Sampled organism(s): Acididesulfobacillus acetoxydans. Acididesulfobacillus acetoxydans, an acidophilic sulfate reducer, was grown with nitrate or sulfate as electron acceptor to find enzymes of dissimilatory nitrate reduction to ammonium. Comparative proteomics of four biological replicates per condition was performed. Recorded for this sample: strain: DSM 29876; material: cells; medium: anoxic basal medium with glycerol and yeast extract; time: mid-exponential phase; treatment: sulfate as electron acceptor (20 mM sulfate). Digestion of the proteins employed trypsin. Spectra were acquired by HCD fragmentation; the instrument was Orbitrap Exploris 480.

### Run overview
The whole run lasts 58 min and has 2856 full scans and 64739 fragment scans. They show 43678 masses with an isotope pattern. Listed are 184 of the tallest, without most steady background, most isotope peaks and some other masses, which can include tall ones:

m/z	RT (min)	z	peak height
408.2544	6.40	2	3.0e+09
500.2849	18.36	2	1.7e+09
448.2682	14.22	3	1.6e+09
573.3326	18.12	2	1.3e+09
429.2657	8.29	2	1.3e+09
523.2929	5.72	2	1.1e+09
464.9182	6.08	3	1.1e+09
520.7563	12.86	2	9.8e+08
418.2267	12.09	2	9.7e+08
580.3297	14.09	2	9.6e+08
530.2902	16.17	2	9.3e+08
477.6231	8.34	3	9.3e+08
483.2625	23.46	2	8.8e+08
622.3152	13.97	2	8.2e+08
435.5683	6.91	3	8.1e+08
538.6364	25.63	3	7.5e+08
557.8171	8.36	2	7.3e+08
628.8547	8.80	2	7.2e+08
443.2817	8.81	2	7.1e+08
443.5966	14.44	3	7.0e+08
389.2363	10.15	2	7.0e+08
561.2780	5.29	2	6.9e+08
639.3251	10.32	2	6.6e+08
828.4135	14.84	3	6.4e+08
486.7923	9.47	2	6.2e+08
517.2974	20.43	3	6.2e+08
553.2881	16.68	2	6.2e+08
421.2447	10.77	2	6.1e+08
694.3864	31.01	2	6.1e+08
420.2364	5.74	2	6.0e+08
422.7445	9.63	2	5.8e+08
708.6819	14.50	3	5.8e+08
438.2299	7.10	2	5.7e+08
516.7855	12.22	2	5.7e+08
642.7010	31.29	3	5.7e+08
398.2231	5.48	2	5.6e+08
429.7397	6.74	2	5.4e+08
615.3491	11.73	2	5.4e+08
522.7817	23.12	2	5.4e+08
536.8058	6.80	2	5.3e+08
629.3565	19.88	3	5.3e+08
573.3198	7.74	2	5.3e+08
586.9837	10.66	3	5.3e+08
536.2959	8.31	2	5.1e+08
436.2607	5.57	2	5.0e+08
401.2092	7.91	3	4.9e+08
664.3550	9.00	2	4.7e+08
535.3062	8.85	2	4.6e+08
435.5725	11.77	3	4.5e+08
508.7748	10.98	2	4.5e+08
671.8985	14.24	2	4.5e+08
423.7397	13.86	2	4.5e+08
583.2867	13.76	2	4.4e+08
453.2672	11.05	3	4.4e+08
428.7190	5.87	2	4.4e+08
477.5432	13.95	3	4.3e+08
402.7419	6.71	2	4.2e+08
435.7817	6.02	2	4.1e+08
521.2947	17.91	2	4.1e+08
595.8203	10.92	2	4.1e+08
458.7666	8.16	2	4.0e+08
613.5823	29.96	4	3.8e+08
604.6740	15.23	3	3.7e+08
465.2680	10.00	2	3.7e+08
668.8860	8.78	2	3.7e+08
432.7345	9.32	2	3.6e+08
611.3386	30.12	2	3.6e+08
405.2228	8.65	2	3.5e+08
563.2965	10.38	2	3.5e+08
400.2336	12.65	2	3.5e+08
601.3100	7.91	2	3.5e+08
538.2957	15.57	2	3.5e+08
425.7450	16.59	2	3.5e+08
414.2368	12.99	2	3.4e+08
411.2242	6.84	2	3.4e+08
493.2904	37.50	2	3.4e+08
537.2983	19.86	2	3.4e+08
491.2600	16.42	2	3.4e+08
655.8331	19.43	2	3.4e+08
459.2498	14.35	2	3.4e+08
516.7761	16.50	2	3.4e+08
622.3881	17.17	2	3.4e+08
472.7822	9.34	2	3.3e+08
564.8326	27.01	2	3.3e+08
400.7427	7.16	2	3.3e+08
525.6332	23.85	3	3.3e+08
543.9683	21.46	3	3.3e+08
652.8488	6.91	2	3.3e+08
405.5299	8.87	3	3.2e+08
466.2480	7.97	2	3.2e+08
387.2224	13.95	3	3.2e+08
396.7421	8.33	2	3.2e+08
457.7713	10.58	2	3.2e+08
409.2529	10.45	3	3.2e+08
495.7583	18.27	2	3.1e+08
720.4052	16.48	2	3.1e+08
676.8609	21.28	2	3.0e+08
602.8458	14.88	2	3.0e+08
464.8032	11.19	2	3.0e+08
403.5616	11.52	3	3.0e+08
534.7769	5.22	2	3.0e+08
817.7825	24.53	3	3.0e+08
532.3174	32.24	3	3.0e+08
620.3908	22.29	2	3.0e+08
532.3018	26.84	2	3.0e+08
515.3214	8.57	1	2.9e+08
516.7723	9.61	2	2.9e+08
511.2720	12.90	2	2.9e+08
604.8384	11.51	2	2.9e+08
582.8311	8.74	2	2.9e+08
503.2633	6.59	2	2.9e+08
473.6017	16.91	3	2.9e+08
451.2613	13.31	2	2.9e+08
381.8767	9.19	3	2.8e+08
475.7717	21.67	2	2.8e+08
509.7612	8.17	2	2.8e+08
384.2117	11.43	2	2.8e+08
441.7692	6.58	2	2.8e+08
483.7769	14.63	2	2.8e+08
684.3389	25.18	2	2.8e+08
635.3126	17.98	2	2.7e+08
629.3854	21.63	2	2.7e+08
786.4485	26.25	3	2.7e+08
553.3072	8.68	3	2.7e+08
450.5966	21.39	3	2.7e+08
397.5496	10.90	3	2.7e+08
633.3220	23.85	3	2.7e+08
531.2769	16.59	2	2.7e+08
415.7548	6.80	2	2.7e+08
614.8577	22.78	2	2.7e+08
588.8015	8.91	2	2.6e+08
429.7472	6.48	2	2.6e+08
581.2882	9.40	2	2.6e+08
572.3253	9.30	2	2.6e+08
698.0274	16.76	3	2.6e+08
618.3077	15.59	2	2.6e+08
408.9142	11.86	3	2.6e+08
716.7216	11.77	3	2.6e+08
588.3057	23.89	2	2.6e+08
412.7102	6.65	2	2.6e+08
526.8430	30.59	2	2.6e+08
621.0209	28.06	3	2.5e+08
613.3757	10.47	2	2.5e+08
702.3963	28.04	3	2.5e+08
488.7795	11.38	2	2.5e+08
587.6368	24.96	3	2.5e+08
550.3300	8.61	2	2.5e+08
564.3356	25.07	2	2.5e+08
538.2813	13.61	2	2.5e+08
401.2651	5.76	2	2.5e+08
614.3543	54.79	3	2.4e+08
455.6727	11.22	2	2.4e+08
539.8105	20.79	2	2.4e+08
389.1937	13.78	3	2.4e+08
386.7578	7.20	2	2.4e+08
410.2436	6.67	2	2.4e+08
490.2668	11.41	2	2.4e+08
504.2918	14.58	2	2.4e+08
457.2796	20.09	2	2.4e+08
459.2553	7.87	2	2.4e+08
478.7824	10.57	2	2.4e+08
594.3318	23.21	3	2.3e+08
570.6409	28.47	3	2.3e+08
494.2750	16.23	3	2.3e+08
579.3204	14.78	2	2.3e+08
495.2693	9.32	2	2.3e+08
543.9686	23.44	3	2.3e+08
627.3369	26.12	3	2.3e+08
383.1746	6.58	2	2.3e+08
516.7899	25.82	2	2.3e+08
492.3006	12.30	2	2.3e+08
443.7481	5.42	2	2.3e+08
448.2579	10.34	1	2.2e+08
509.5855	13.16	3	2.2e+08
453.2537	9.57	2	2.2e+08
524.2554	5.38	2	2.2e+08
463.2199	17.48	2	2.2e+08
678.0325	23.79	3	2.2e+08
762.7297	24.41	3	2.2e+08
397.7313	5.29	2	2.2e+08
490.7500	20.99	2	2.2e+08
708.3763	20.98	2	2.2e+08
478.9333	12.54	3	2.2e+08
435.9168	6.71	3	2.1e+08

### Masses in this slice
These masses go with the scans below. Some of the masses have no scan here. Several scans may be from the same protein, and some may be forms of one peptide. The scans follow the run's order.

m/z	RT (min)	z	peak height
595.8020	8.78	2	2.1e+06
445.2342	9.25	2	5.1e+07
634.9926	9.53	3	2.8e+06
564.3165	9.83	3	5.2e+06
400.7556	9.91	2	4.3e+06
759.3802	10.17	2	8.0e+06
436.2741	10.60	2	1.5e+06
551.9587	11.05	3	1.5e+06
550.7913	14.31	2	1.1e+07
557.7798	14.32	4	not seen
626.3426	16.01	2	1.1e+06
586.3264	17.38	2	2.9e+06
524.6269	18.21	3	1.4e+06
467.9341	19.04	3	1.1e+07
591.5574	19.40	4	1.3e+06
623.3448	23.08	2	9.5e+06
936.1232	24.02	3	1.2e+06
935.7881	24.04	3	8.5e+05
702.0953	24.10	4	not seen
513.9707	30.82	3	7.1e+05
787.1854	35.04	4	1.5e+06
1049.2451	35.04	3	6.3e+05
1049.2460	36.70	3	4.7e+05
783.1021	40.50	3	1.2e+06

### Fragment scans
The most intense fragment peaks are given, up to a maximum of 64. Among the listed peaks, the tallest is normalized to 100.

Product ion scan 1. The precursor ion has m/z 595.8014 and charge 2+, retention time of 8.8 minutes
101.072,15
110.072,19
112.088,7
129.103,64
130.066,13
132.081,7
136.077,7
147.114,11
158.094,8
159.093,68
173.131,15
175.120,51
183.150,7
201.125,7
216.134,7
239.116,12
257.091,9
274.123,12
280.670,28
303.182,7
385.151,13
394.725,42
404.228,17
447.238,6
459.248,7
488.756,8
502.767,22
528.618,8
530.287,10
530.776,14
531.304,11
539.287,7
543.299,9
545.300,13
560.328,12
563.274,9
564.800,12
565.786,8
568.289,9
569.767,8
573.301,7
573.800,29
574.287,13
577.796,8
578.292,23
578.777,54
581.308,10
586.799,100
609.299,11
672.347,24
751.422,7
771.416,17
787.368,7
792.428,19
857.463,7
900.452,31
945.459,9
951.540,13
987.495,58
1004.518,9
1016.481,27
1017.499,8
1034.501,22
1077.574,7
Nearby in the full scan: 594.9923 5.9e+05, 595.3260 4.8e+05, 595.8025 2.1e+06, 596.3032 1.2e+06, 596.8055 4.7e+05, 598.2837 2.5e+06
Marked peaks: 112.088 is Imm-R-NH3 | 158.094 is y1-NH3 | 159.093 is Imm-W | 175.120 is y1 | 274.123 is b2 | 280.670 is y5++ | 303.182 is y3 | 385.151 is b3-H2O | 394.725 is y7++ | 404.228 is y4 | 459.248 is y8++ | 502.767 is y9++ | 543.299 is y5-NH3 | 560.328 is y5 | 586.799 is precursor-H2O++ | 672.347 is y6-NH3 | 771.416 is y7-NH3 | 787.368 is b6 | 900.452 is y8-NH3 | 945.459 is b8 | 987.495 is y9-NH3 | 1004.518 is y9 | 1016.481 is b9
Top candidate: WSEVERTGAR (confidence 99%)
Source protein: L-aspartate oxidase (DEACI_0555, A0A8S0WVX0)

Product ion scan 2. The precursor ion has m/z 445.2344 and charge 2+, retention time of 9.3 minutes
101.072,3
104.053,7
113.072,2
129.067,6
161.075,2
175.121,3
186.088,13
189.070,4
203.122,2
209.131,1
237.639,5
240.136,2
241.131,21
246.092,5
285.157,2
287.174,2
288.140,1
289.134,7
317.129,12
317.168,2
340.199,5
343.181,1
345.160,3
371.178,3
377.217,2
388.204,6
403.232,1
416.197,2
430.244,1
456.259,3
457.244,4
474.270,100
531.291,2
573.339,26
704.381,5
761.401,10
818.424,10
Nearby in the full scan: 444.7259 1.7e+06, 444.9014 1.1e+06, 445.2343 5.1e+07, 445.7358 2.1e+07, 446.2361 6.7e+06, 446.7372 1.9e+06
Marked peaks: 101.072 is a2 | 104.053 is Imm-M | 129.067 is b2 | 161.075 is internal GM-CO | 175.121 is y1 | 186.088 is b3 | 189.070 is internal GM | 237.639 is y4++ | 246.092 is internal GGM | 287.174 is y5++ | 288.140 is internal GMV | 289.134 is a4 | 317.129 is b4 | 345.160 is internal GGMV | 377.217 is y3 | 388.204 is a5 | 416.197 is b5 | 456.259 is y4-H2O | 457.244 is y4-NH3 | 474.270 is y4 | 573.339 is y5 | 704.381 is y6 | 761.401 is y7 | 818.424 is y8
Top candidate: AGGMVPTTR (confidence 99%)
Source protein: Ketoisovalerate oxidoreductase subunit VorB (DEACI_2534, A0A8S0W3Y4)

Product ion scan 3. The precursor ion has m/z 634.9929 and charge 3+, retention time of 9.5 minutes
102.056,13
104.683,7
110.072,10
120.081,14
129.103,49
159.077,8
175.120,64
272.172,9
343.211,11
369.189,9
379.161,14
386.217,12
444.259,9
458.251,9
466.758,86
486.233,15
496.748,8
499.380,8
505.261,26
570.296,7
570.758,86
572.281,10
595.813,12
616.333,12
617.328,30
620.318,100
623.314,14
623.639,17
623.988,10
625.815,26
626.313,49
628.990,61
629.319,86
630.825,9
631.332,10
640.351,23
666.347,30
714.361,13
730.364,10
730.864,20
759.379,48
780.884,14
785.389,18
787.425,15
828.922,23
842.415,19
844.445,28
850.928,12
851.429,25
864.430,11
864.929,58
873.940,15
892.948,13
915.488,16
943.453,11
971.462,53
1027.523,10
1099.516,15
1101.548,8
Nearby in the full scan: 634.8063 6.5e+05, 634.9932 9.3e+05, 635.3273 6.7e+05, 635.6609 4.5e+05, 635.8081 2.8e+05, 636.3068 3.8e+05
Marked peaks: 102.056 is Imm-E | 120.081 is Imm-F | 159.077 is b2 | 175.120 is y1 | 343.211 is y3 | 369.189 is b4-NH3 | 386.217 is b4 | 444.259 is y4 | 466.758 is y9++ | 486.233 is b11++ | 572.281 is b6 | 628.990 is precursor-H2O+++ | 629.319 is precursor-NH3+++ | 630.825 is y13++ | 631.332 is y13++ 13C | 640.351 is y6-NH3 | 666.347 is y14++ | 714.361 is b8 | 730.364 is b16++ | 730.864 is y15++ | 759.379 is y16++ | 780.884 is b17++ | 785.389 is b9 | 787.425 is y7-NH3 | 828.922 is y17-NH3++ | 842.415 is b10 | 844.445 is y8-NH3 | 864.430 is y18-NH3++ | 864.929 is b19++ | 892.948 is y19-NH3++ | 915.488 is y9-NH3 | 971.462 is b11 | 1099.516 is b13 | 1101.548 is y11-NH3
Top candidate: TGARGEAAAGEAGFGRTPAR (confidence 99%)
Source protein: L-aspartate oxidase (DEACI_0555, A0A8S0WVX0)

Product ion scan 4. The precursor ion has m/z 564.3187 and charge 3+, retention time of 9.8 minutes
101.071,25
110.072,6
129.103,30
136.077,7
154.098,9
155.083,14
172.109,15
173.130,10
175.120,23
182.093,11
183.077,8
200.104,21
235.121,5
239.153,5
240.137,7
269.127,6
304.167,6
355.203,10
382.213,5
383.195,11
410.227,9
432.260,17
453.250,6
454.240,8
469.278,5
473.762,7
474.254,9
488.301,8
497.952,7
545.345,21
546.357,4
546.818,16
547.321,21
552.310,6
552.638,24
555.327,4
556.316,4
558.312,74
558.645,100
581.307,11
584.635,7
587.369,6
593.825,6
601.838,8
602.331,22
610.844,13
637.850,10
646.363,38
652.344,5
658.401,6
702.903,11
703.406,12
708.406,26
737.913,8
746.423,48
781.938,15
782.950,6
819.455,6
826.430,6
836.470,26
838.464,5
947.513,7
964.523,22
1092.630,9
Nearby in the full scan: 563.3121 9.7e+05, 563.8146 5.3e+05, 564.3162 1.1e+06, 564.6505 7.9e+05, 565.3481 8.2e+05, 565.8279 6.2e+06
Marked peaks: 101.071 is a1 | 136.077 is Imm-Y | 172.109 is a2 | 175.120 is y1 | 182.093 is b2-H2O | 183.077 is b2-NH3 | 200.104 is b2 | 269.127 is b3-H2O | 304.167 is y2 | 355.203 is b7-H2O++ | 382.213 is b4-H2O | 383.195 is b4-NH3 | 410.227 is y6-NH3++ | 432.260 is y3 | 453.250 is b5-H2O | 454.240 is b5-NH3 | 473.762 is y7-H2O++ | 474.254 is y7-NH3++ | 497.952 is y12+++ | 545.345 is y4 | 546.818 is y8++ | 547.321 is y8++ 13C | 558.312 is precursor-H2O+++ | 558.645 is precursor-NH3+++ | 581.307 is b6-H2O | 601.838 is y9-H2O++ | 602.331 is y9-NH3++ | 610.844 is y9++ | 637.850 is y10-NH3++ | 646.363 is y10++ | 702.903 is y11++ | 703.406 is y11++ 13C | 708.406 is y5 | 737.913 is y12-NH3++ | 746.423 is y12++ | 781.938 is y13++ | 819.455 is y6-NH3 | 836.470 is y6 | 947.513 is y7-NH3 | 964.523 is y7 | 1092.630 is y8
Top candidate: QASLAQKQQYLKER (confidence 99%)
Source protein: Radical SAM domain protein (DEACI_0050, A0A8S0W1K2)

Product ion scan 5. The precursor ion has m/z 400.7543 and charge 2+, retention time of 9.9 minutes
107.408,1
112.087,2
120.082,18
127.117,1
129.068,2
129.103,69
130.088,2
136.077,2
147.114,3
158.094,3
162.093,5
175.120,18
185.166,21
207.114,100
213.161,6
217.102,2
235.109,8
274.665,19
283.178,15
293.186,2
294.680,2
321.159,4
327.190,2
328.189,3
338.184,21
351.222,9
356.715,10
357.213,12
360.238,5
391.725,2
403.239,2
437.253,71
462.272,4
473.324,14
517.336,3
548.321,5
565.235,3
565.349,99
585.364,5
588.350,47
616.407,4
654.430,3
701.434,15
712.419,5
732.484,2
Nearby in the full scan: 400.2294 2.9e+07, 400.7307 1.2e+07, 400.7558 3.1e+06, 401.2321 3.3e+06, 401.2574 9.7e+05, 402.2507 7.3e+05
Marked peaks: 112.087 is Imm-R-NH3 | 158.094 is y1-NH3 | 175.120 is y1 | 185.166 is a2 | 213.161 is b2 | 294.680 is y5++ | 328.189 is b3 | 351.222 is y6++ | 360.238 is y3 | 473.324 is y4 | 588.350 is y5 | 701.434 is y6
Top candidate: VLDLGKR (confidence 98%)
Source protein: Radical SAM domain protein (DEACI_0050, A0A8S0W1K2)

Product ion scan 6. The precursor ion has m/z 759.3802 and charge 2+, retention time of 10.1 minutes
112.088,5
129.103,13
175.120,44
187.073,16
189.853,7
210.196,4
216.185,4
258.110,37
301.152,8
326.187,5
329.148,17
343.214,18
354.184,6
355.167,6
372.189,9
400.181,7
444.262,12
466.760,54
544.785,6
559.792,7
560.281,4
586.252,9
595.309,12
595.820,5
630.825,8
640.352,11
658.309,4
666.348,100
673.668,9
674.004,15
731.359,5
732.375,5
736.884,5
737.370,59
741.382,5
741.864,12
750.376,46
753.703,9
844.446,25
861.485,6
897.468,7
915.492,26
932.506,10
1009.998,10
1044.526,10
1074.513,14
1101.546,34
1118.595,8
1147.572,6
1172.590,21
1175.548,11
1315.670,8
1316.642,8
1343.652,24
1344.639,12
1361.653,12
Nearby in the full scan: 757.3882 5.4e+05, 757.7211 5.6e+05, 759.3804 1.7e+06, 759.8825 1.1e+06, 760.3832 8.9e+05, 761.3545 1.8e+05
Against scan 3, the neutral mass is about 385.21 Da lighter. The peaks in common include that scan's y1, y3, y4, y9++, y13++ and y14++. Shifted by that mass: that scan's b6 to 187.073 (b2 here), b8 to 329.148 (b4 here), b9 to 400.181 (b5 here), b11 to 586.252 (b7 here).
Marked peaks: 112.088 is Imm-R-NH3 | 175.120 is y1 | 187.073 is b2 | 258.110 is b3 | 301.152 is a4 | 326.187 is y3-NH3 | 329.148 is b4 | 343.214 is y3 | 372.189 is a5 | 400.181 is b5 | 444.262 is y4 | 466.760 is y9++ | 559.792 is y11++ | 586.252 is b7 | 595.309 is y12++ | 630.825 is y13++ | 640.352 is y6-NH3 | 666.348 is y14++ | 750.376 is precursor-H2O++ | 844.446 is y8-NH3 | 861.485 is y8 | 915.492 is y9-NH3 | 932.506 is y9 | 1044.526 is y10-NH3 | 1074.513 is b12 | 1101.546 is y11-NH3 | 1118.595 is y11 | 1172.590 is y12-NH3 | 1175.548 is b13 | 1343.652 is b15
Top candidate: GEAAAGEAGFGRTPAR (confidence 99%)
Source protein: L-aspartate oxidase (DEACI_0555, A0A8S0WVX0)

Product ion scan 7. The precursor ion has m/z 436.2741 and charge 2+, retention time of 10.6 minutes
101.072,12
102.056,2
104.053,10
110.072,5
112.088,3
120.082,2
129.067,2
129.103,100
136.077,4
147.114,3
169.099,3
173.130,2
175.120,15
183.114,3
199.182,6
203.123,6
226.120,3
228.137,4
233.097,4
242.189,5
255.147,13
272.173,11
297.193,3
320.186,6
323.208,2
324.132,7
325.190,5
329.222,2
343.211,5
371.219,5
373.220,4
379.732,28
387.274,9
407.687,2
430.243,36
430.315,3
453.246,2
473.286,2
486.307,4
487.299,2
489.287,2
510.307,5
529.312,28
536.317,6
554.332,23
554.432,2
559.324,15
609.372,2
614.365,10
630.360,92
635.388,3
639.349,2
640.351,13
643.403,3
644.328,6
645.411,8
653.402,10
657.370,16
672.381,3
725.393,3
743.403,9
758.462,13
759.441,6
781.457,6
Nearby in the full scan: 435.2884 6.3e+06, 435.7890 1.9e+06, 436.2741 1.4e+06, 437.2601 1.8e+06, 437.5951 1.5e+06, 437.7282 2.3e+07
Marked peaks: 112.088 is Imm-R-NH3 | 175.120 is y1 | 242.189 is b2 | 371.219 is y7-NH3++ | 379.732 is y7++ | 387.274 is y3 | 559.324 is y5 | 630.360 is y6 | 758.462 is y7
Top candidate: IKAGDLVR (confidence 70%)
Source protein: Biotin/lipoyl attachment (DEACI_2482, A0A8S0VXD5), if the peptide is right
Further peaks fit a co-eluting peptide: KTVPAGVQVSAPR, 3+, precursor 437.26. Ions: 272.173 is y2 | 329.222 is b3 | 343.211 is y3 | 430.243 is y4 | 529.312 is y5 | 554.332 is b6 | 653.402 is b7 | 657.370 is y6 | 781.457 is b8

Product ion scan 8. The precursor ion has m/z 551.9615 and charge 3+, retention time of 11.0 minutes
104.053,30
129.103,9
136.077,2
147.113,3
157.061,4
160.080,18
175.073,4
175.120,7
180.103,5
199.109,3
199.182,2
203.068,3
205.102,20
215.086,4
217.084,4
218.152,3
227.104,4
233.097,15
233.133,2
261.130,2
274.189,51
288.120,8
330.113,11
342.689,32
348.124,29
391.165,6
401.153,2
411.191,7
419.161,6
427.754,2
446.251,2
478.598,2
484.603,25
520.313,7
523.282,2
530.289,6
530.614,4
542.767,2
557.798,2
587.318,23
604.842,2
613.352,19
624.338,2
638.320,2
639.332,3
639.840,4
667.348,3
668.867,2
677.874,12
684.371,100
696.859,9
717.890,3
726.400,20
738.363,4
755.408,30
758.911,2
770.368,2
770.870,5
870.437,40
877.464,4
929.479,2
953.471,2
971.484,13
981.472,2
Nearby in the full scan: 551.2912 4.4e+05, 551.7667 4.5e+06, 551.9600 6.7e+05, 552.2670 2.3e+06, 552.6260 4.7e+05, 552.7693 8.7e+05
Marked peaks: 175.073 is a2 | 175.120 is y1 | 203.068 is b2 | 427.754 is y7++ | 484.603 is y12+++ | 520.313 is y9++ | 604.842 is y10-NH3++ | 613.352 is y10++ | 668.867 is y11-H2O++ | 677.874 is y11++ | 717.890 is y12-NH3++ | 726.400 is y12++
Top candidate: SDPEWGKHSLVSRR (confidence 90%)
Source protein: L-aspartate oxidase (DEACI_0555, A0A8S0WVX0)
Further peaks fit a co-eluting peptide: MTDAPPTDVR, 2+, precursor 551.77. Ions: 233.097 is b2 | 274.189 is y2 | 348.124 is b3 | 419.161 is b4 | 587.318 is y5 | 684.371 is y6 | 755.408 is y7 | 870.437 is y8 | 971.484 is y9

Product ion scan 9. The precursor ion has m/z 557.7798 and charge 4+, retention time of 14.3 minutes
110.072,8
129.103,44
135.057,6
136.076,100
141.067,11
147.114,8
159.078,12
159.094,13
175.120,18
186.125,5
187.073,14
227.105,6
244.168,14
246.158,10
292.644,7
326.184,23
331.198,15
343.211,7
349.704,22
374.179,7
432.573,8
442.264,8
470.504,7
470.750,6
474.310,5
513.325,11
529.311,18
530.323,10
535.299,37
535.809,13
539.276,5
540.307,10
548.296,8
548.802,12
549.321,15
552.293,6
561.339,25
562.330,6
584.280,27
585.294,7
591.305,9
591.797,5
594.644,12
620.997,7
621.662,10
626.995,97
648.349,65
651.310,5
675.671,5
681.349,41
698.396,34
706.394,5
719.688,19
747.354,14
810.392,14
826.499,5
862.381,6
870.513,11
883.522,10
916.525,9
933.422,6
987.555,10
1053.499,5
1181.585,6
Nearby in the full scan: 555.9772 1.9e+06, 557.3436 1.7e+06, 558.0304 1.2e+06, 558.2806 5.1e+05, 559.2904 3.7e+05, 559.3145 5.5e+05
Marked peaks: 110.072 is Imm-H | 136.076 is Imm-Y | 159.078 is a2 | 159.094 is Imm-W | 175.120 is y1 | 186.125 is internal GK | 187.073 is b2 | 227.105 is internal PE | 343.211 is y3-H2O | 349.704 is y6++ | 432.573 is y11+++ | 442.264 is y8++ | 474.310 is y4 | 535.299 is y9++ | 561.339 is y5 | 584.280 is internal PQRSD | 591.305 is y10-NH3++ | 594.644 is y15+++ | 626.995 is y16+++ | 648.349 is y11++ | 681.349 is y17+++ | 698.396 is y6 | 719.688 is y18+++ | 826.499 is y7 | 883.522 is y8 | 933.422 is b8
Top candidate: ADYPQRSDPEWGKHSLVSR (confidence 99%)
Source protein: L-aspartate oxidase (DEACI_0555, A0A8S0WVX0)

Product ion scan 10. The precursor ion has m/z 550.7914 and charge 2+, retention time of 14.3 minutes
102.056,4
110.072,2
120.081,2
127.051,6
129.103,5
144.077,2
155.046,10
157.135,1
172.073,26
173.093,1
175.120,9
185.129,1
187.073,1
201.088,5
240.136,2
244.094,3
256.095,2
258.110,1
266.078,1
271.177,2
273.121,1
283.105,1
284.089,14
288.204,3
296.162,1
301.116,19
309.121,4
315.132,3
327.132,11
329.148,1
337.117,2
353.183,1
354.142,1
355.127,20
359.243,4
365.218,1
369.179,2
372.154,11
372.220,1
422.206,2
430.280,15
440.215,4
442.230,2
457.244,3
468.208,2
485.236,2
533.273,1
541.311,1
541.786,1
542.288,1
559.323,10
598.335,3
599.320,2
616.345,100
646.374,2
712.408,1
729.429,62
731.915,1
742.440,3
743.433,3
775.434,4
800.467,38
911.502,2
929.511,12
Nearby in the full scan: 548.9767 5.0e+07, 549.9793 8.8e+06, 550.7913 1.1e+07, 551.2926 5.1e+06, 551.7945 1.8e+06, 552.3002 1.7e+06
Marked peaks: 102.056 is Imm-E | 144.077 is a2 | 155.046 is b2-NH3 | 157.135 is internal AL-CO | 172.073 is b2 | 173.093 is internal EA-CO | 175.120 is y1 | 185.129 is internal AL | 187.073 is internal GE | 201.088 is internal EA | 244.094 is internal NE | 258.110 is internal GEA | 271.177 is y2-NH3 | 273.121 is a3 | 283.105 is b3-H2O | 284.089 is b3-NH3 | 288.204 is y2 | 301.116 is b3 | 315.132 is internal NEA | 329.148 is internal GEAA | 354.142 is b4-H2O | 355.127 is b4-NH3 | 359.243 is y3 | 365.218 is y7++ | 372.154 is b4 | 430.280 is y4 | 457.244 is a5 | 468.208 is b5-NH3 | 485.236 is b5 | 541.311 is y5-H2O | 541.786 is precursor-H2O++ | 542.288 is precursor-H2O++ 13C | 559.323 is y5 | 598.335 is y6-H2O | 599.320 is y6-NH3 | 616.345 is y6 | 712.408 is y7-NH3 | 729.429 is y7 | 800.467 is y8 | 911.502 is y9-H2O | 929.511 is y9
Top candidate: GNEALGEAAIR (confidence 99%)
Source protein: Ketoisovalerate oxidoreductase subunit VorB (DEACI_2534, A0A8S0W3Y4)

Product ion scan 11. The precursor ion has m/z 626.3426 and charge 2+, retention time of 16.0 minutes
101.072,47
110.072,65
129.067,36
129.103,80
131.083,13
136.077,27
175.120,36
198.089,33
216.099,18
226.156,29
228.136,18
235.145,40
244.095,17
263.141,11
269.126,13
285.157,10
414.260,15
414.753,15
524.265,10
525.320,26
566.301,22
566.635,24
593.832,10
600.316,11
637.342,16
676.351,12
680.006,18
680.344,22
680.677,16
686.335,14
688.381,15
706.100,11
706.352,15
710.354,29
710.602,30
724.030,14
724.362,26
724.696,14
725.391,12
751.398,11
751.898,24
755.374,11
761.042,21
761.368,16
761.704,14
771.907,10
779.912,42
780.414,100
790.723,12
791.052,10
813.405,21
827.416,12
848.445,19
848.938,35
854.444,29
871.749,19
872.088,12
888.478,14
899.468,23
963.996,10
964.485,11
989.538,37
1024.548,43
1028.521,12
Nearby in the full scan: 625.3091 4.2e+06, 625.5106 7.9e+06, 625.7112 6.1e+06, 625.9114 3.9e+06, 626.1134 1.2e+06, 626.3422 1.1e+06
Marked peaks: 101.072 is Imm-Q | 175.120 is y1 | 228.136 is b2 | 285.157 is b3 | 525.320 is y5 | 637.342 is y6-NH3 | 725.391 is y7 | 854.444 is y8 | 1024.548 is y10
Top candidate: VQGIEAEPGVPR (confidence 90%)
Source protein: Radical SAM domain protein (DEACI_0050, A0A8S0W1K2)

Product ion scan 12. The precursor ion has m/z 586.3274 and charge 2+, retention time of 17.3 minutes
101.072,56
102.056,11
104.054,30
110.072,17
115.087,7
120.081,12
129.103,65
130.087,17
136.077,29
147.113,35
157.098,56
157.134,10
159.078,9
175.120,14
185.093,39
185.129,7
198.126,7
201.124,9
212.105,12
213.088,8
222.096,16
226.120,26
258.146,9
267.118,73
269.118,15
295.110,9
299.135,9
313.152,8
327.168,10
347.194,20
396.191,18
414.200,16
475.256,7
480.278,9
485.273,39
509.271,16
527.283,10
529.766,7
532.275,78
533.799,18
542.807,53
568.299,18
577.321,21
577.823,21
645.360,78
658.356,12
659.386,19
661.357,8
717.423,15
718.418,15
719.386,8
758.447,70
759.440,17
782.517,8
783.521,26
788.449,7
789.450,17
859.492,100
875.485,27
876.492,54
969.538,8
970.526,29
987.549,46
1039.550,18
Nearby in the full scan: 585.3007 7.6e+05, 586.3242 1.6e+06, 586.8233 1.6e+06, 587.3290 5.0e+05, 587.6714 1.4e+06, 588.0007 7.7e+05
Marked peaks: 101.072 is Imm-Q | 102.056 is Imm-E | 129.103 is y1-H2O | 130.087 is y1-NH3 | 147.113 is y1 | 157.098 is a2 | 185.093 is b2 | 198.126 is internal PQ-CO | 226.120 is internal PQ | 258.146 is y2-H2O | 313.152 is b3 | 327.168 is internal PQT | 347.194 is y3 | 396.191 is b4-H2O | 414.200 is b4 | 475.256 is y4 | 485.273 is y9-H2O++ | 509.271 is b5-H2O | 527.283 is b5 | 532.275 is y5 | 533.799 is y10-H2O++ | 542.807 is y10++ | 577.321 is precursor-H2O++ | 577.823 is precursor-H2O++ 13C | 645.360 is y6 | 758.447 is y7 | 859.492 is y8 | 969.538 is y9-H2O | 970.526 is y9-NH3 | 987.549 is y9
Top candidate: SPQTLLGQAEK (confidence 90%)
Source protein: Radical SAM domain protein (DEACI_0050, A0A8S0W1K2)

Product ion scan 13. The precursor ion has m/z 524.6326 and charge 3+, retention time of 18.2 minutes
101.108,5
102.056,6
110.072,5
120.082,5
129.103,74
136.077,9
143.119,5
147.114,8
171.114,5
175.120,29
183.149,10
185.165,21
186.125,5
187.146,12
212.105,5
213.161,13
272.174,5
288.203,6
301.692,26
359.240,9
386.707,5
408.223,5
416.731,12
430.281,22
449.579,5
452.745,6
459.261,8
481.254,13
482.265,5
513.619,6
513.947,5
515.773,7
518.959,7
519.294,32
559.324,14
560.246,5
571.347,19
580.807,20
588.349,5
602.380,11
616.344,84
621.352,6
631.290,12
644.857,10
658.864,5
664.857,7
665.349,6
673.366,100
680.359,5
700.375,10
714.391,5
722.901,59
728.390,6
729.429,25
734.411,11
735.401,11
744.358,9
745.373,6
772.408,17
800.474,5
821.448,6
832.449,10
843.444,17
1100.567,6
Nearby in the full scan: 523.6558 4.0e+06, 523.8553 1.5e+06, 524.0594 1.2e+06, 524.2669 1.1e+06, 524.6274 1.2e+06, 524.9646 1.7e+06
Against scan 10, this peptide measures about 471.31 Da heavier. Recurring here: that scan's y1, y2, y3, y4, y5, y6, y7 and y8. Moved by the same mass: that scan's b3 to 772.408 (b7 here), b4 to 843.444 (b8 here).
Marked peaks: 101.108 is Imm-K | 102.056 is Imm-E | 175.120 is y1 | 185.165 is a2 | 213.161 is b2 | 288.203 is y2 | 359.240 is y3 | 386.707 is b7++ | 430.281 is y4 | 559.324 is y5 | 616.344 is y6 | 680.359 is y13++ | 728.390 is y14-NH3++ | 729.429 is y7 | 772.408 is b7 | 800.474 is y8 | 843.444 is b8 | 1100.567 is y11
Top candidate: VLMKGNEALGEAAIR (confidence 90%)
Source protein: Ketoisovalerate oxidoreductase subunit VorB (DEACI_2534, A0A8S0W3Y4)

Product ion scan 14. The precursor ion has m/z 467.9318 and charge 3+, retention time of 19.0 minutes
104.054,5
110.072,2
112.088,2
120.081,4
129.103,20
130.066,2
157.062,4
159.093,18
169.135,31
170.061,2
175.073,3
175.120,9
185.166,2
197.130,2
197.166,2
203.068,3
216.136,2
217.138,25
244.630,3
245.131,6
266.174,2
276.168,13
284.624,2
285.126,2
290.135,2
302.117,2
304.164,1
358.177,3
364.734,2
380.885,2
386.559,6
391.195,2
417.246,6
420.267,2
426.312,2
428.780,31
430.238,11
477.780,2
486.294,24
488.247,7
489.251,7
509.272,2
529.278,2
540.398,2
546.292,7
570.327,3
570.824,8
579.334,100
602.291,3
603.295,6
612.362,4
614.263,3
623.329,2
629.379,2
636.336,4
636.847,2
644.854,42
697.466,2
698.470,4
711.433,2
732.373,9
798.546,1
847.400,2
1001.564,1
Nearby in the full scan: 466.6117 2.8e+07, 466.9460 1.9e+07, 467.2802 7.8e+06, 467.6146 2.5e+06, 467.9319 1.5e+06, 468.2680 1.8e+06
Marked peaks: 104.054 is Imm-M | 112.088 is Imm-R-NH3 | 159.093 is Imm-W | 175.120 is y1 | 217.138 is a2 | 245.131 is b2 | 302.117 is internal WD | 364.734 is y6++ | 386.559 is y9+++ | 420.267 is y7-NH3++ | 428.780 is y7++ | 430.238 is y10+++ | 477.780 is y8-NH3++ | 486.294 is y8++ | 529.278 is internal WDKV | 570.327 is y9-H2O++ | 570.824 is y9-NH3++ | 579.334 is y9++ | 612.362 is y5-NH3 | 636.336 is y10-NH3++ | 644.854 is y10++ | 711.433 is y6-NH3
Top candidate: LMWDKVGIQRR (confidence 99%)
Source protein: L-aspartate oxidase (DEACI_0555, A0A8S0WVX0)
Further peaks fit a co-eluting peptide: KILALTGVNPDTR, 3+, precursor 466.61. Ions: 276.168 is y2 | 391.195 is y3 | 426.312 is b4 | 488.247 is y4 | 602.291 is y5 | 697.466 is b7

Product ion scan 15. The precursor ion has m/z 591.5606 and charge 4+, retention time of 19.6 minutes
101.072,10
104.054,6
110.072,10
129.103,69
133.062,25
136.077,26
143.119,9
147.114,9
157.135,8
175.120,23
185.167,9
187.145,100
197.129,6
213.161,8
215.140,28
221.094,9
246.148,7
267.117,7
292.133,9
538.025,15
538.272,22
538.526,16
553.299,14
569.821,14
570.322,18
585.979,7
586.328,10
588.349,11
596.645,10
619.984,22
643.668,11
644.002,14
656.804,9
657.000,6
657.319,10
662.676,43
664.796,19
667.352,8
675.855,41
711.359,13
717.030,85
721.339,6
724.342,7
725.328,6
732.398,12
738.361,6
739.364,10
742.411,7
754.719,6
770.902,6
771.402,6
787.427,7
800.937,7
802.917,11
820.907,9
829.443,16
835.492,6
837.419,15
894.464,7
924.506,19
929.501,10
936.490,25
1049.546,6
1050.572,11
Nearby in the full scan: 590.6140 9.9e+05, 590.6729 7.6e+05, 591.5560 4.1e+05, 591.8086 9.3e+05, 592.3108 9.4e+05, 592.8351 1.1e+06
Marked peaks: 110.072 is Imm-H | 136.077 is Imm-Y | 175.120 is y1 | 187.145 is a2 | 197.129 is b2-H2O | 215.140 is b2 | 221.094 is internal YG | 292.133 is internal YGA | 538.025 is y20++++ | 538.272 is y20++++ 13C | 538.526 is y20++++ 13C2 | 553.299 is y15+++ | 569.821 is y10++ | 570.322 is y10++ 13C | 619.984 is y17+++ | 643.668 is y18+++ | 644.002 is y18+++ 13C | 662.676 is y19+++ | 667.352 is y12-NH3++ | 675.855 is y12++ | 717.030 is y20+++ | 724.342 is y6-NH3 | 732.398 is y13++ | 754.719 is y21+++ | 800.937 is y14++ | 802.917 is b16-H2O++ | 829.443 is y15++ | 936.490 is y8-H2O | 1050.572 is y9-NH3
Top candidate: TLYGAAEGHLPDAIRGSEHGRR (confidence 99%)
Source protein: Probable 2-phosphosulfolactate phosphatase (comB, A0A8S0Y060)

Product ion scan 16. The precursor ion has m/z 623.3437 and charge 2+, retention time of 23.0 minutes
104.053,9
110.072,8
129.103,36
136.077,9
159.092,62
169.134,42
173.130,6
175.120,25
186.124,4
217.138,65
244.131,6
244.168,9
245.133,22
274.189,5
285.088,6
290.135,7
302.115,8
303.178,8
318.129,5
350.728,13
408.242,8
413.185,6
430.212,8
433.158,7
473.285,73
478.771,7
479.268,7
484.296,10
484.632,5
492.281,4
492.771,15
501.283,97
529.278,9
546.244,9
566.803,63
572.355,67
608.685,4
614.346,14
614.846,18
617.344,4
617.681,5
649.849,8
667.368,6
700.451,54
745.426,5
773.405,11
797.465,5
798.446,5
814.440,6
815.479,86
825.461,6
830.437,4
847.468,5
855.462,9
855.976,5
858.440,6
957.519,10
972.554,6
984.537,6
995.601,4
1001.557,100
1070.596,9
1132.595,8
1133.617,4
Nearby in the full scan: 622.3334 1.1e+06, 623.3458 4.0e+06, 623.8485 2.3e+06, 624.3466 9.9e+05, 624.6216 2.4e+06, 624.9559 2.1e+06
Compared with scan 14, the neutral mass is about 156.10 Da lighter. Recurring here: scan 14's b2 and y1. Shifted by that mass, divided by the ion's charge: that scan's y7++ to 350.728 (y6++ here), y8++ to 408.242 (y7++ here), y9++ to 501.283 (y8++ here), y10++ to 566.803 (y9++ here).
Marked peaks: 104.053 is Imm-M | 159.092 is Imm-W | 175.120 is y1 | 217.138 is a2 | 244.131 is internal DK | 245.133 is b2 | 290.135 is internal MW-CO | 302.115 is internal WD | 303.178 is y2 | 318.129 is internal MW | 350.728 is y6++ | 408.242 is y7++ | 430.212 is internal WDK | 433.158 is internal MWD | 473.285 is y4 | 492.281 is y8-H2O++ | 492.771 is y8-NH3++ | 501.283 is y8++ | 529.278 is internal WDKV | 546.244 is b4 | 566.803 is y9++ | 572.355 is y5 | 614.346 is precursor-H2O++ | 614.846 is precursor-H2O++ 13C | 700.451 is y6 | 773.405 is b6 | 797.465 is y7-H2O | 798.446 is y7-NH3 | 815.479 is y7 | 984.537 is y8-NH3 | 1001.557 is y8 | 1132.595 is y9
Top candidate: LMWDKVGIQR (confidence 99%)
Source protein: L-aspartate oxidase (DEACI_0555, A0A8S0WVX0)

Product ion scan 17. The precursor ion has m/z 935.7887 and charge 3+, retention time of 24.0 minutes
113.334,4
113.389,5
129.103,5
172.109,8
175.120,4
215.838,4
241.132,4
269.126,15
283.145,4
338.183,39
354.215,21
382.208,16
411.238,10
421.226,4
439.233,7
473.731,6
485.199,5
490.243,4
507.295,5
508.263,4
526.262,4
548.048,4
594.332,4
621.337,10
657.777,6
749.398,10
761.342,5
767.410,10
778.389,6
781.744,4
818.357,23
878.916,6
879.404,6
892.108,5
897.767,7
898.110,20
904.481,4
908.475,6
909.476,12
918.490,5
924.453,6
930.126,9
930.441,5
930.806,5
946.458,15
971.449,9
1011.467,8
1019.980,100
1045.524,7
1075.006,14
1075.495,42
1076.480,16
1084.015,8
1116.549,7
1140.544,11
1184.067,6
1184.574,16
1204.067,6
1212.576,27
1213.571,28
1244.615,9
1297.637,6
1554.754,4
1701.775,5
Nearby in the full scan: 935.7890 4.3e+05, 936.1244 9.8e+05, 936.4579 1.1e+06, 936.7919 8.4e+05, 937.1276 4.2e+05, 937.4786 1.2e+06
Marked peaks: 175.120 is y1 | 241.132 is a4 | 269.126 is b4 | 338.183 is y2 | 354.215 is a5 | 382.208 is b5 | 411.238 is a6 | 421.226 is b6-H2O | 439.233 is b6 | 473.731 is y9++ | 485.199 is internal PGQSD | 508.263 is b7-H2O | 526.262 is b7 | 621.337 is b8-H2O | 749.398 is b9-H2O | 761.342 is y7 | 767.410 is b9 | 818.357 is y8 | 878.916 is y16++ | 930.126 is precursor-NH3+++ | 946.458 is y9 | 971.449 is y18++ | 1011.467 is y19-NH3++ | 1019.980 is y19++ | 1045.524 is y10 | 1075.006 is y20-H2O++ | 1075.495 is y20-NH3++ | 1084.015 is y20++ | 1116.549 is y11 | 1140.544 is y21++ | 1184.067 is y22++ | 1184.574 is y22++ 13C | 1204.067 is y23-NH3++ | 1212.576 is y23++ | 1244.615 is y12 | 1297.637 is y25++ | 1554.754 is y14
Top candidate: GGPGLGSIQPGQSDYFQAVKGGGHGDYR (confidence 99%)
Source protein: Ketoisovalerate oxidoreductase subunit VorB (DEACI_2534, A0A8S0W3Y4)

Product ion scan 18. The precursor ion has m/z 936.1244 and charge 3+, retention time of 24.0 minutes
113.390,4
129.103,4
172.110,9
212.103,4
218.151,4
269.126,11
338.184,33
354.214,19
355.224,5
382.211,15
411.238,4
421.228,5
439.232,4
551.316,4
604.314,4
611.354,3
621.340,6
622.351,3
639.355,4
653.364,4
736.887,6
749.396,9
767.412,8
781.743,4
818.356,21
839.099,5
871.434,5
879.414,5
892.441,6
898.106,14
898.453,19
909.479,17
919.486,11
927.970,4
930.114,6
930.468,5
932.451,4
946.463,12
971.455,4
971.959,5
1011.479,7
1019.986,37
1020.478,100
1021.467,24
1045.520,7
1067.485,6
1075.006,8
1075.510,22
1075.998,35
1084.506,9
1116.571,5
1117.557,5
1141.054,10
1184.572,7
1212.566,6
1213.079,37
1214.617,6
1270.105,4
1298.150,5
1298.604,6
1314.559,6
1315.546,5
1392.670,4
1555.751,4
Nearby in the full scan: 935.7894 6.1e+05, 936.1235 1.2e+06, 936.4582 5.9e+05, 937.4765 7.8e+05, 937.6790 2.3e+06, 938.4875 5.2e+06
Compared with scan 17, the neutral mass is about 1.01 Da heavier. Recurring here: scan 17's b5, b6, b9, y2, y8, y9, y10 and y11. Shifted by that mass, divided by the ion's charge: scan 17's y14 to 1555.751, y16++ to 879.414, y18++ to 971.959, y19++ to 1020.478, y20++ to 1084.506.
Marked peaks: 212.103 is b3 | 269.126 is b4 | 338.184 is y2 | 382.211 is b5 | 411.238 is a6 | 421.228 is b6-H2O | 439.232 is b6 | 621.340 is b8-H2O | 639.355 is b8 | 749.396 is b9-H2O | 767.412 is b9 | 818.356 is y8 | 879.414 is y16++ | 898.106 is y26+++ | 930.114 is precursor-H2O+++ | 946.463 is y9 | 971.959 is y18++ | 1011.479 is y19-H2O++ | 1020.478 is y19++ | 1045.520 is y10 | 1075.510 is y20-H2O++ | 1075.998 is y20-NH3++ | 1084.506 is y20++ | 1116.571 is y11 | 1141.054 is y21++ | 1184.572 is y22++ | 1213.079 is y23++ | 1298.150 is y25++ | 1392.670 is y13 | 1555.751 is y14
Top candidate: GGPGLGSIQPGQSDYFQ(+0.98)AVKGGGHGDYR (confidence 85%)
Source protein: Ketoisovalerate oxidoreductase subunit VorB (DEACI_2534, A0A8S0W3Y4)

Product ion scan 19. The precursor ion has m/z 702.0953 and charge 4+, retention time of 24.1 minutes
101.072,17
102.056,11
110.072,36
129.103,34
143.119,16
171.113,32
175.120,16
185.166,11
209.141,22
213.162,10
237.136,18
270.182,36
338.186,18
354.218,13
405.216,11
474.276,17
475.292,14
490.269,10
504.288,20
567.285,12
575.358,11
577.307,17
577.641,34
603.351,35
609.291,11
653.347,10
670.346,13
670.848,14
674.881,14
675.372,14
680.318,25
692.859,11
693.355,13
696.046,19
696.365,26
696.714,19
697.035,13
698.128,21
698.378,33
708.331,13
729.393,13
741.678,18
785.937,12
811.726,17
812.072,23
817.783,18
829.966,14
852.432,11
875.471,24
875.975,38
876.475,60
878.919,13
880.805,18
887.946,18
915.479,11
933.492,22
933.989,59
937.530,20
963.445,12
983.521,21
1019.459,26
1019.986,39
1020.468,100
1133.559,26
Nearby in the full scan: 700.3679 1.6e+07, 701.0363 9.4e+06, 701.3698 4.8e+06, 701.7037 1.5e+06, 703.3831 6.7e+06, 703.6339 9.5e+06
Same neutral mass as scan 17, at another charge and at about the same time. Shared peaks include that scan's y1, y2, y16++ and y19++.
Marked peaks: 101.072 is Imm-Q | 110.072 is Imm-H | 175.120 is y1 | 338.186 is y2 | 680.318 is y19+++ | 696.365 is y13++ | 878.919 is y16++ | 1019.986 is y19++
Top candidate: GGPGLGSIQPGQSDYFQAVKGGGHGDYR (confidence 60%)
Source protein: Ketoisovalerate oxidoreductase subunit VorB (DEACI_2534, A0A8S0W3Y4), if the peptide is right

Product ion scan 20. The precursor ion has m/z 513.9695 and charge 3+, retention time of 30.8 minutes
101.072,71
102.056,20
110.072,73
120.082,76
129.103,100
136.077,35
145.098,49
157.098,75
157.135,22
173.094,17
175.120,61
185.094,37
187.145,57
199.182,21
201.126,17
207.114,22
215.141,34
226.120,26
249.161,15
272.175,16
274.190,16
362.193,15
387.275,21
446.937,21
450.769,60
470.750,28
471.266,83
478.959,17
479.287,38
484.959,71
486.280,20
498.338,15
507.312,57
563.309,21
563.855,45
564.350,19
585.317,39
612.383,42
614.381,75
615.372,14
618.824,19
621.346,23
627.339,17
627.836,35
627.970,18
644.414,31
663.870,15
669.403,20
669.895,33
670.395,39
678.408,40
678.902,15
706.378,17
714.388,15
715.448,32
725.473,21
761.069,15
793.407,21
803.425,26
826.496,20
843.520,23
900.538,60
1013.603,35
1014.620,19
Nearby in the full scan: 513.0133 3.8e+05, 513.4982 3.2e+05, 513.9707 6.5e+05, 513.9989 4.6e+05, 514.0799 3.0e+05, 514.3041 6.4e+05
Relative to scan 12, the neutral mass is about 368.25 Da heavier. The peaks in common include scan 12's b2. Shifted by that mass: that scan's y3 to 715.448 (y6 here), y4 to 843.520 (y7 here), y5 to 900.538 (y8 here), y6 to 1013.603 (y9 here).
Marked peaks: 101.072 is Imm-Q | 102.056 is Imm-E | 157.098 is a2 | 175.120 is y1 | 185.094 is b2 | 274.190 is y2 | 387.275 is y3 | 450.769 is y8++ | 484.959 is y13+++ | 498.338 is y4-NH3 | 507.312 is y9++ | 563.855 is y10++ | 614.381 is y11++ | 644.414 is y5 | 669.403 is y12-H2O++ | 669.895 is y12-NH3++ | 670.395 is y12-NH3++ 13C | 678.408 is y12++ | 715.448 is y6 | 826.496 is y7-NH3 | 843.520 is y7 | 900.538 is y8 | 1013.603 is y9
Top candidate: SPQTLLGQAEKLVR (confidence 99%)
Source protein: Radical SAM domain protein (DEACI_0050, A0A8S0W1K2)

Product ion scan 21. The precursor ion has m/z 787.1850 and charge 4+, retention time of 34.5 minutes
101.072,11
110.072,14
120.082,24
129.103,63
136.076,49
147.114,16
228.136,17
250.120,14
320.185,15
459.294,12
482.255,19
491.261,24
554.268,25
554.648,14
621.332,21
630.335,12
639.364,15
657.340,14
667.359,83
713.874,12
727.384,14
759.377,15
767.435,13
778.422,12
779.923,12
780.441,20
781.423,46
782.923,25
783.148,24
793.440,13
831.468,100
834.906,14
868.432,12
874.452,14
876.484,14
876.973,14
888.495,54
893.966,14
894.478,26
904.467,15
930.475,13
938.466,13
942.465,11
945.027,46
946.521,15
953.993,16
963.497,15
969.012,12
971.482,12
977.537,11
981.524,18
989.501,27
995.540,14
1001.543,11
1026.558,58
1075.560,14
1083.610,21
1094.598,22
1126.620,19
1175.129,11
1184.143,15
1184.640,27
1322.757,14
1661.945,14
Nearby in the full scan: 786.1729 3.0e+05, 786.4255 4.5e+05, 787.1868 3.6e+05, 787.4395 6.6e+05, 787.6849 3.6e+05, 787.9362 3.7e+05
Marked peaks: 101.072 is Imm-Q | 110.072 is Imm-H | 129.103 is y1-H2O | 136.076 is Imm-Y | 147.114 is y1 | 228.136 is internal NI | 459.294 is y4 | 482.255 is b9-H2O++ | 491.261 is b9++ | 554.268 is b5 | 554.648 is y14+++ | 639.364 is a6 | 667.359 is b6 | 780.441 is b7 | 782.923 is y13++ | 831.468 is y14++ | 876.484 is b8-H2O | 888.495 is y15++ | 894.478 is b8 | 945.027 is y16++ | 963.497 is b9-H2O | 969.012 is b17++ | 981.524 is b9 | 1026.558 is y17++ | 1094.598 is b10 | 1126.620 is y19++ | 1175.129 is y20-NH3++ | 1322.757 is y11 | 1661.945 is y14
Top candidate: GREPNIINSLYLNPLELEEHNLKLQAK (confidence 99%)
Source protein: Ketoisovalerate oxidoreductase subunit VorB (DEACI_2534, A0A8S0W3Y4)

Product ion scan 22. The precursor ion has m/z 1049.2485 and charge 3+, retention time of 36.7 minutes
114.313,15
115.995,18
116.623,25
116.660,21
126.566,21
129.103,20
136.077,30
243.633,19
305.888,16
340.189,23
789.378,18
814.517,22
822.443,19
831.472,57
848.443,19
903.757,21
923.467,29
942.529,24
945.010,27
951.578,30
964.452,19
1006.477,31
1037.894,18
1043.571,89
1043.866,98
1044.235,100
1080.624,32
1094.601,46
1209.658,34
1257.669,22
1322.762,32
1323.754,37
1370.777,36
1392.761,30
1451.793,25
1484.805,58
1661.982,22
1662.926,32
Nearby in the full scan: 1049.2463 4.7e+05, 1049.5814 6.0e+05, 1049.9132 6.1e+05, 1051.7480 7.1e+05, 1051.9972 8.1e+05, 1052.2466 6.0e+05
Same neutral mass as scan 21, in a different charge state, but 2 min later. Shared peaks include that scan's b10, y11 and y14++.
Marked peaks: 129.103 is y1-H2O | 136.077 is Imm-Y | 340.189 is internal PLE | 814.517 is y7 | 831.472 is y14++ | 951.578 is y8 | 1043.571 is precursor-NH3+++ | 1080.624 is y9 | 1094.601 is b10 | 1209.658 is y10 | 1257.669 is b11 | 1322.762 is y11 | 1451.793 is y12 | 1484.805 is b13
Top candidate: GREPNIINSLYLNPLELEEHNLKLQAK (confidence 90%)
Source protein: Ketoisovalerate oxidoreductase subunit VorB (DEACI_2534, A0A8S0W3Y4)

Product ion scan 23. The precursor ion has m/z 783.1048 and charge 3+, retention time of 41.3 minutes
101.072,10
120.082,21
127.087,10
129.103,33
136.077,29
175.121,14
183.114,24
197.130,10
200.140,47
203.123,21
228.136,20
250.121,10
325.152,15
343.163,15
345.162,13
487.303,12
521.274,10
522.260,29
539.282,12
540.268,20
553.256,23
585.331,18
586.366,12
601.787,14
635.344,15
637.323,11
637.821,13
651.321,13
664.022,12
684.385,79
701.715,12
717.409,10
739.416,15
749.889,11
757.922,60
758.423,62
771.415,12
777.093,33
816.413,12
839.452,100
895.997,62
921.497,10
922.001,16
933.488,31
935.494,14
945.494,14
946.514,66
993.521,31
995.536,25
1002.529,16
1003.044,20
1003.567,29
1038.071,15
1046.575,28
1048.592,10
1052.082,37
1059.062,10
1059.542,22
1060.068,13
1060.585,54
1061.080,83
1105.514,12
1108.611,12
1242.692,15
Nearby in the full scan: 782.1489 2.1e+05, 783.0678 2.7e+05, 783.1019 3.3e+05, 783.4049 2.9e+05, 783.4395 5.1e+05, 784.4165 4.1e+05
Marked peaks: 101.072 is a1 | 120.082 is Imm-F | 136.077 is Imm-Y | 175.121 is y1 | 200.140 is a2 | 228.136 is b2 | 325.152 is b3-H2O | 343.163 is b3 | 539.282 is b5-H2O | 540.268 is b5-NH3 | 585.331 is y11++ | 684.385 is y13++ | 757.922 is y14++ | 758.423 is y14++ 13C | 777.093 is precursor-H2O+++ | 816.413 is b7-NH3 | 839.452 is y15++ | 895.997 is y16++ | 946.514 is y17++ | 1003.044 is y18++ | 1052.082 is y19-NH3++ | 1059.542 is b9-H2O | 1060.585 is y19++ | 1061.080 is y19++ 13C
Top candidate: QVDLTLYFPTPNAAGLAPFRR (confidence 90%)
Source protein: Sporulation and spore germination (DEACI_1291, A0A8S0Y0U3)
Further peaks fit a co-eluting peptide: MVNIAMHGHNPVLSEMVVAAAR, 3+, precursor 783.07. Ions: 345.162 is b3 | 487.303 is y5 | 586.366 is y6 | 717.409 is y7 | 933.488 is y9 | 1046.575 is y10 | 1105.514 is b10 | 1242.692 is y12

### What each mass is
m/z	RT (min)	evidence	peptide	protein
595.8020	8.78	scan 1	WSEVERTGAR	L-aspartate oxidase (A0A8S0WVX0)
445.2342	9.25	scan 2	AGGMVPTTR	Ketoisovalerate oxidoreductase subunit VorB (A0A8S0W3Y4)
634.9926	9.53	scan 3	TGARGEAAAGEAGFGRTPAR	L-aspartate oxidase (A0A8S0WVX0)
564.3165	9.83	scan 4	QASLAQKQQYLKER	Radical SAM domain protein (A0A8S0W1K2)
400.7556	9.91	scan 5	VLDLGKR	Radical SAM domain protein (A0A8S0W1K2)
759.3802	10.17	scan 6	GEAAAGEAGFGRTPAR	L-aspartate oxidase (A0A8S0WVX0)
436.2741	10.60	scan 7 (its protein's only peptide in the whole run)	IKAGDLVR (uncertain)	Biotin/lipoyl attachment (A0A8S0VXD5), if the peptide is right (rests on one peptide)
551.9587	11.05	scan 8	SDPEWGKHSLVSRR	L-aspartate oxidase (A0A8S0WVX0)
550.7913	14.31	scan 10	GNEALGEAAIR	Ketoisovalerate oxidoreductase subunit VorB (A0A8S0W3Y4)
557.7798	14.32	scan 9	ADYPQRSDPEWGKHSLVSR	L-aspartate oxidase (A0A8S0WVX0)
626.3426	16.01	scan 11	VQGIEAEPGVPR	Radical SAM domain protein (A0A8S0W1K2)
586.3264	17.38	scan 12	SPQTLLGQAEK	Radical SAM domain protein (A0A8S0W1K2)
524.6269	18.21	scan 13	VLMKGNEALGEAAIR	Ketoisovalerate oxidoreductase subunit VorB (A0A8S0W3Y4)
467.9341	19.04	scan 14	LMWDKVGIQRR	L-aspartate oxidase (A0A8S0WVX0)
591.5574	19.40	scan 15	TLYGAAEGHLPDAIRGSEHGRR	comB
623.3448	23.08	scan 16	LMWDKVGIQR	L-aspartate oxidase (A0A8S0WVX0)
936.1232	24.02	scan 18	GGPGLGSIQPGQSDYFQ(+0.98)AVKGGGHGDYR	Ketoisovalerate oxidoreductase subunit VorB (A0A8S0W3Y4)
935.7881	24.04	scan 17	GGPGLGSIQPGQSDYFQAVKGGGHGDYR	Ketoisovalerate oxidoreductase subunit VorB (A0A8S0W3Y4)
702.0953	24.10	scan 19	GGPGLGSIQPGQSDYFQAVKGGGHGDYR (uncertain)	Ketoisovalerate oxidoreductase subunit VorB (A0A8S0W3Y4), if the peptide is right
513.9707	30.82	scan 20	SPQTLLGQAEKLVR	Radical SAM domain protein (A0A8S0W1K2)
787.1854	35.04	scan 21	GREPNIINSLYLNPLELEEHNLKLQAK	Ketoisovalerate oxidoreductase subunit VorB (A0A8S0W3Y4)
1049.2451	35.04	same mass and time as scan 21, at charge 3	GREPNIINSLYLNPLELEEHNLKLQAK	Ketoisovalerate oxidoreductase subunit VorB (A0A8S0W3Y4)
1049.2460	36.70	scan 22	GREPNIINSLYLNPLELEEHNLKLQAK	Ketoisovalerate oxidoreductase subunit VorB (A0A8S0W3Y4)
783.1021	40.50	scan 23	QVDLTLYFPTPNAAGLAPFRR	Sporulation and spore germination (A0A8S0Y0U3)

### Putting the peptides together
- Scans 1, 3, 6, 8, 9, 14 and 16: 7 peptides of L-aspartate oxidase (DEACI_0555, A0A8S0WVX0). These scans cover residues 412-437, 458-468 and 524-543 of its 556 residues.
- Scans 2, 10, 13, 17, 18, 21 and 22: 5 peptides of Ketoisovalerate oxidoreductase subunit VorB (DEACI_2534, A0A8S0W3Y4). These scans cover residues 4-18, 107-134, 202-228 and 331-339 of its 356 residues. Scan 19 may belong here too.
- Scans 4, 5, 11, 12 and 20: 5 peptides of Radical SAM domain protein (DEACI_0050, A0A8S0W1K2). These scans cover residues 224-235, 294-307, 436-442 and 473-486 of its 618 residues.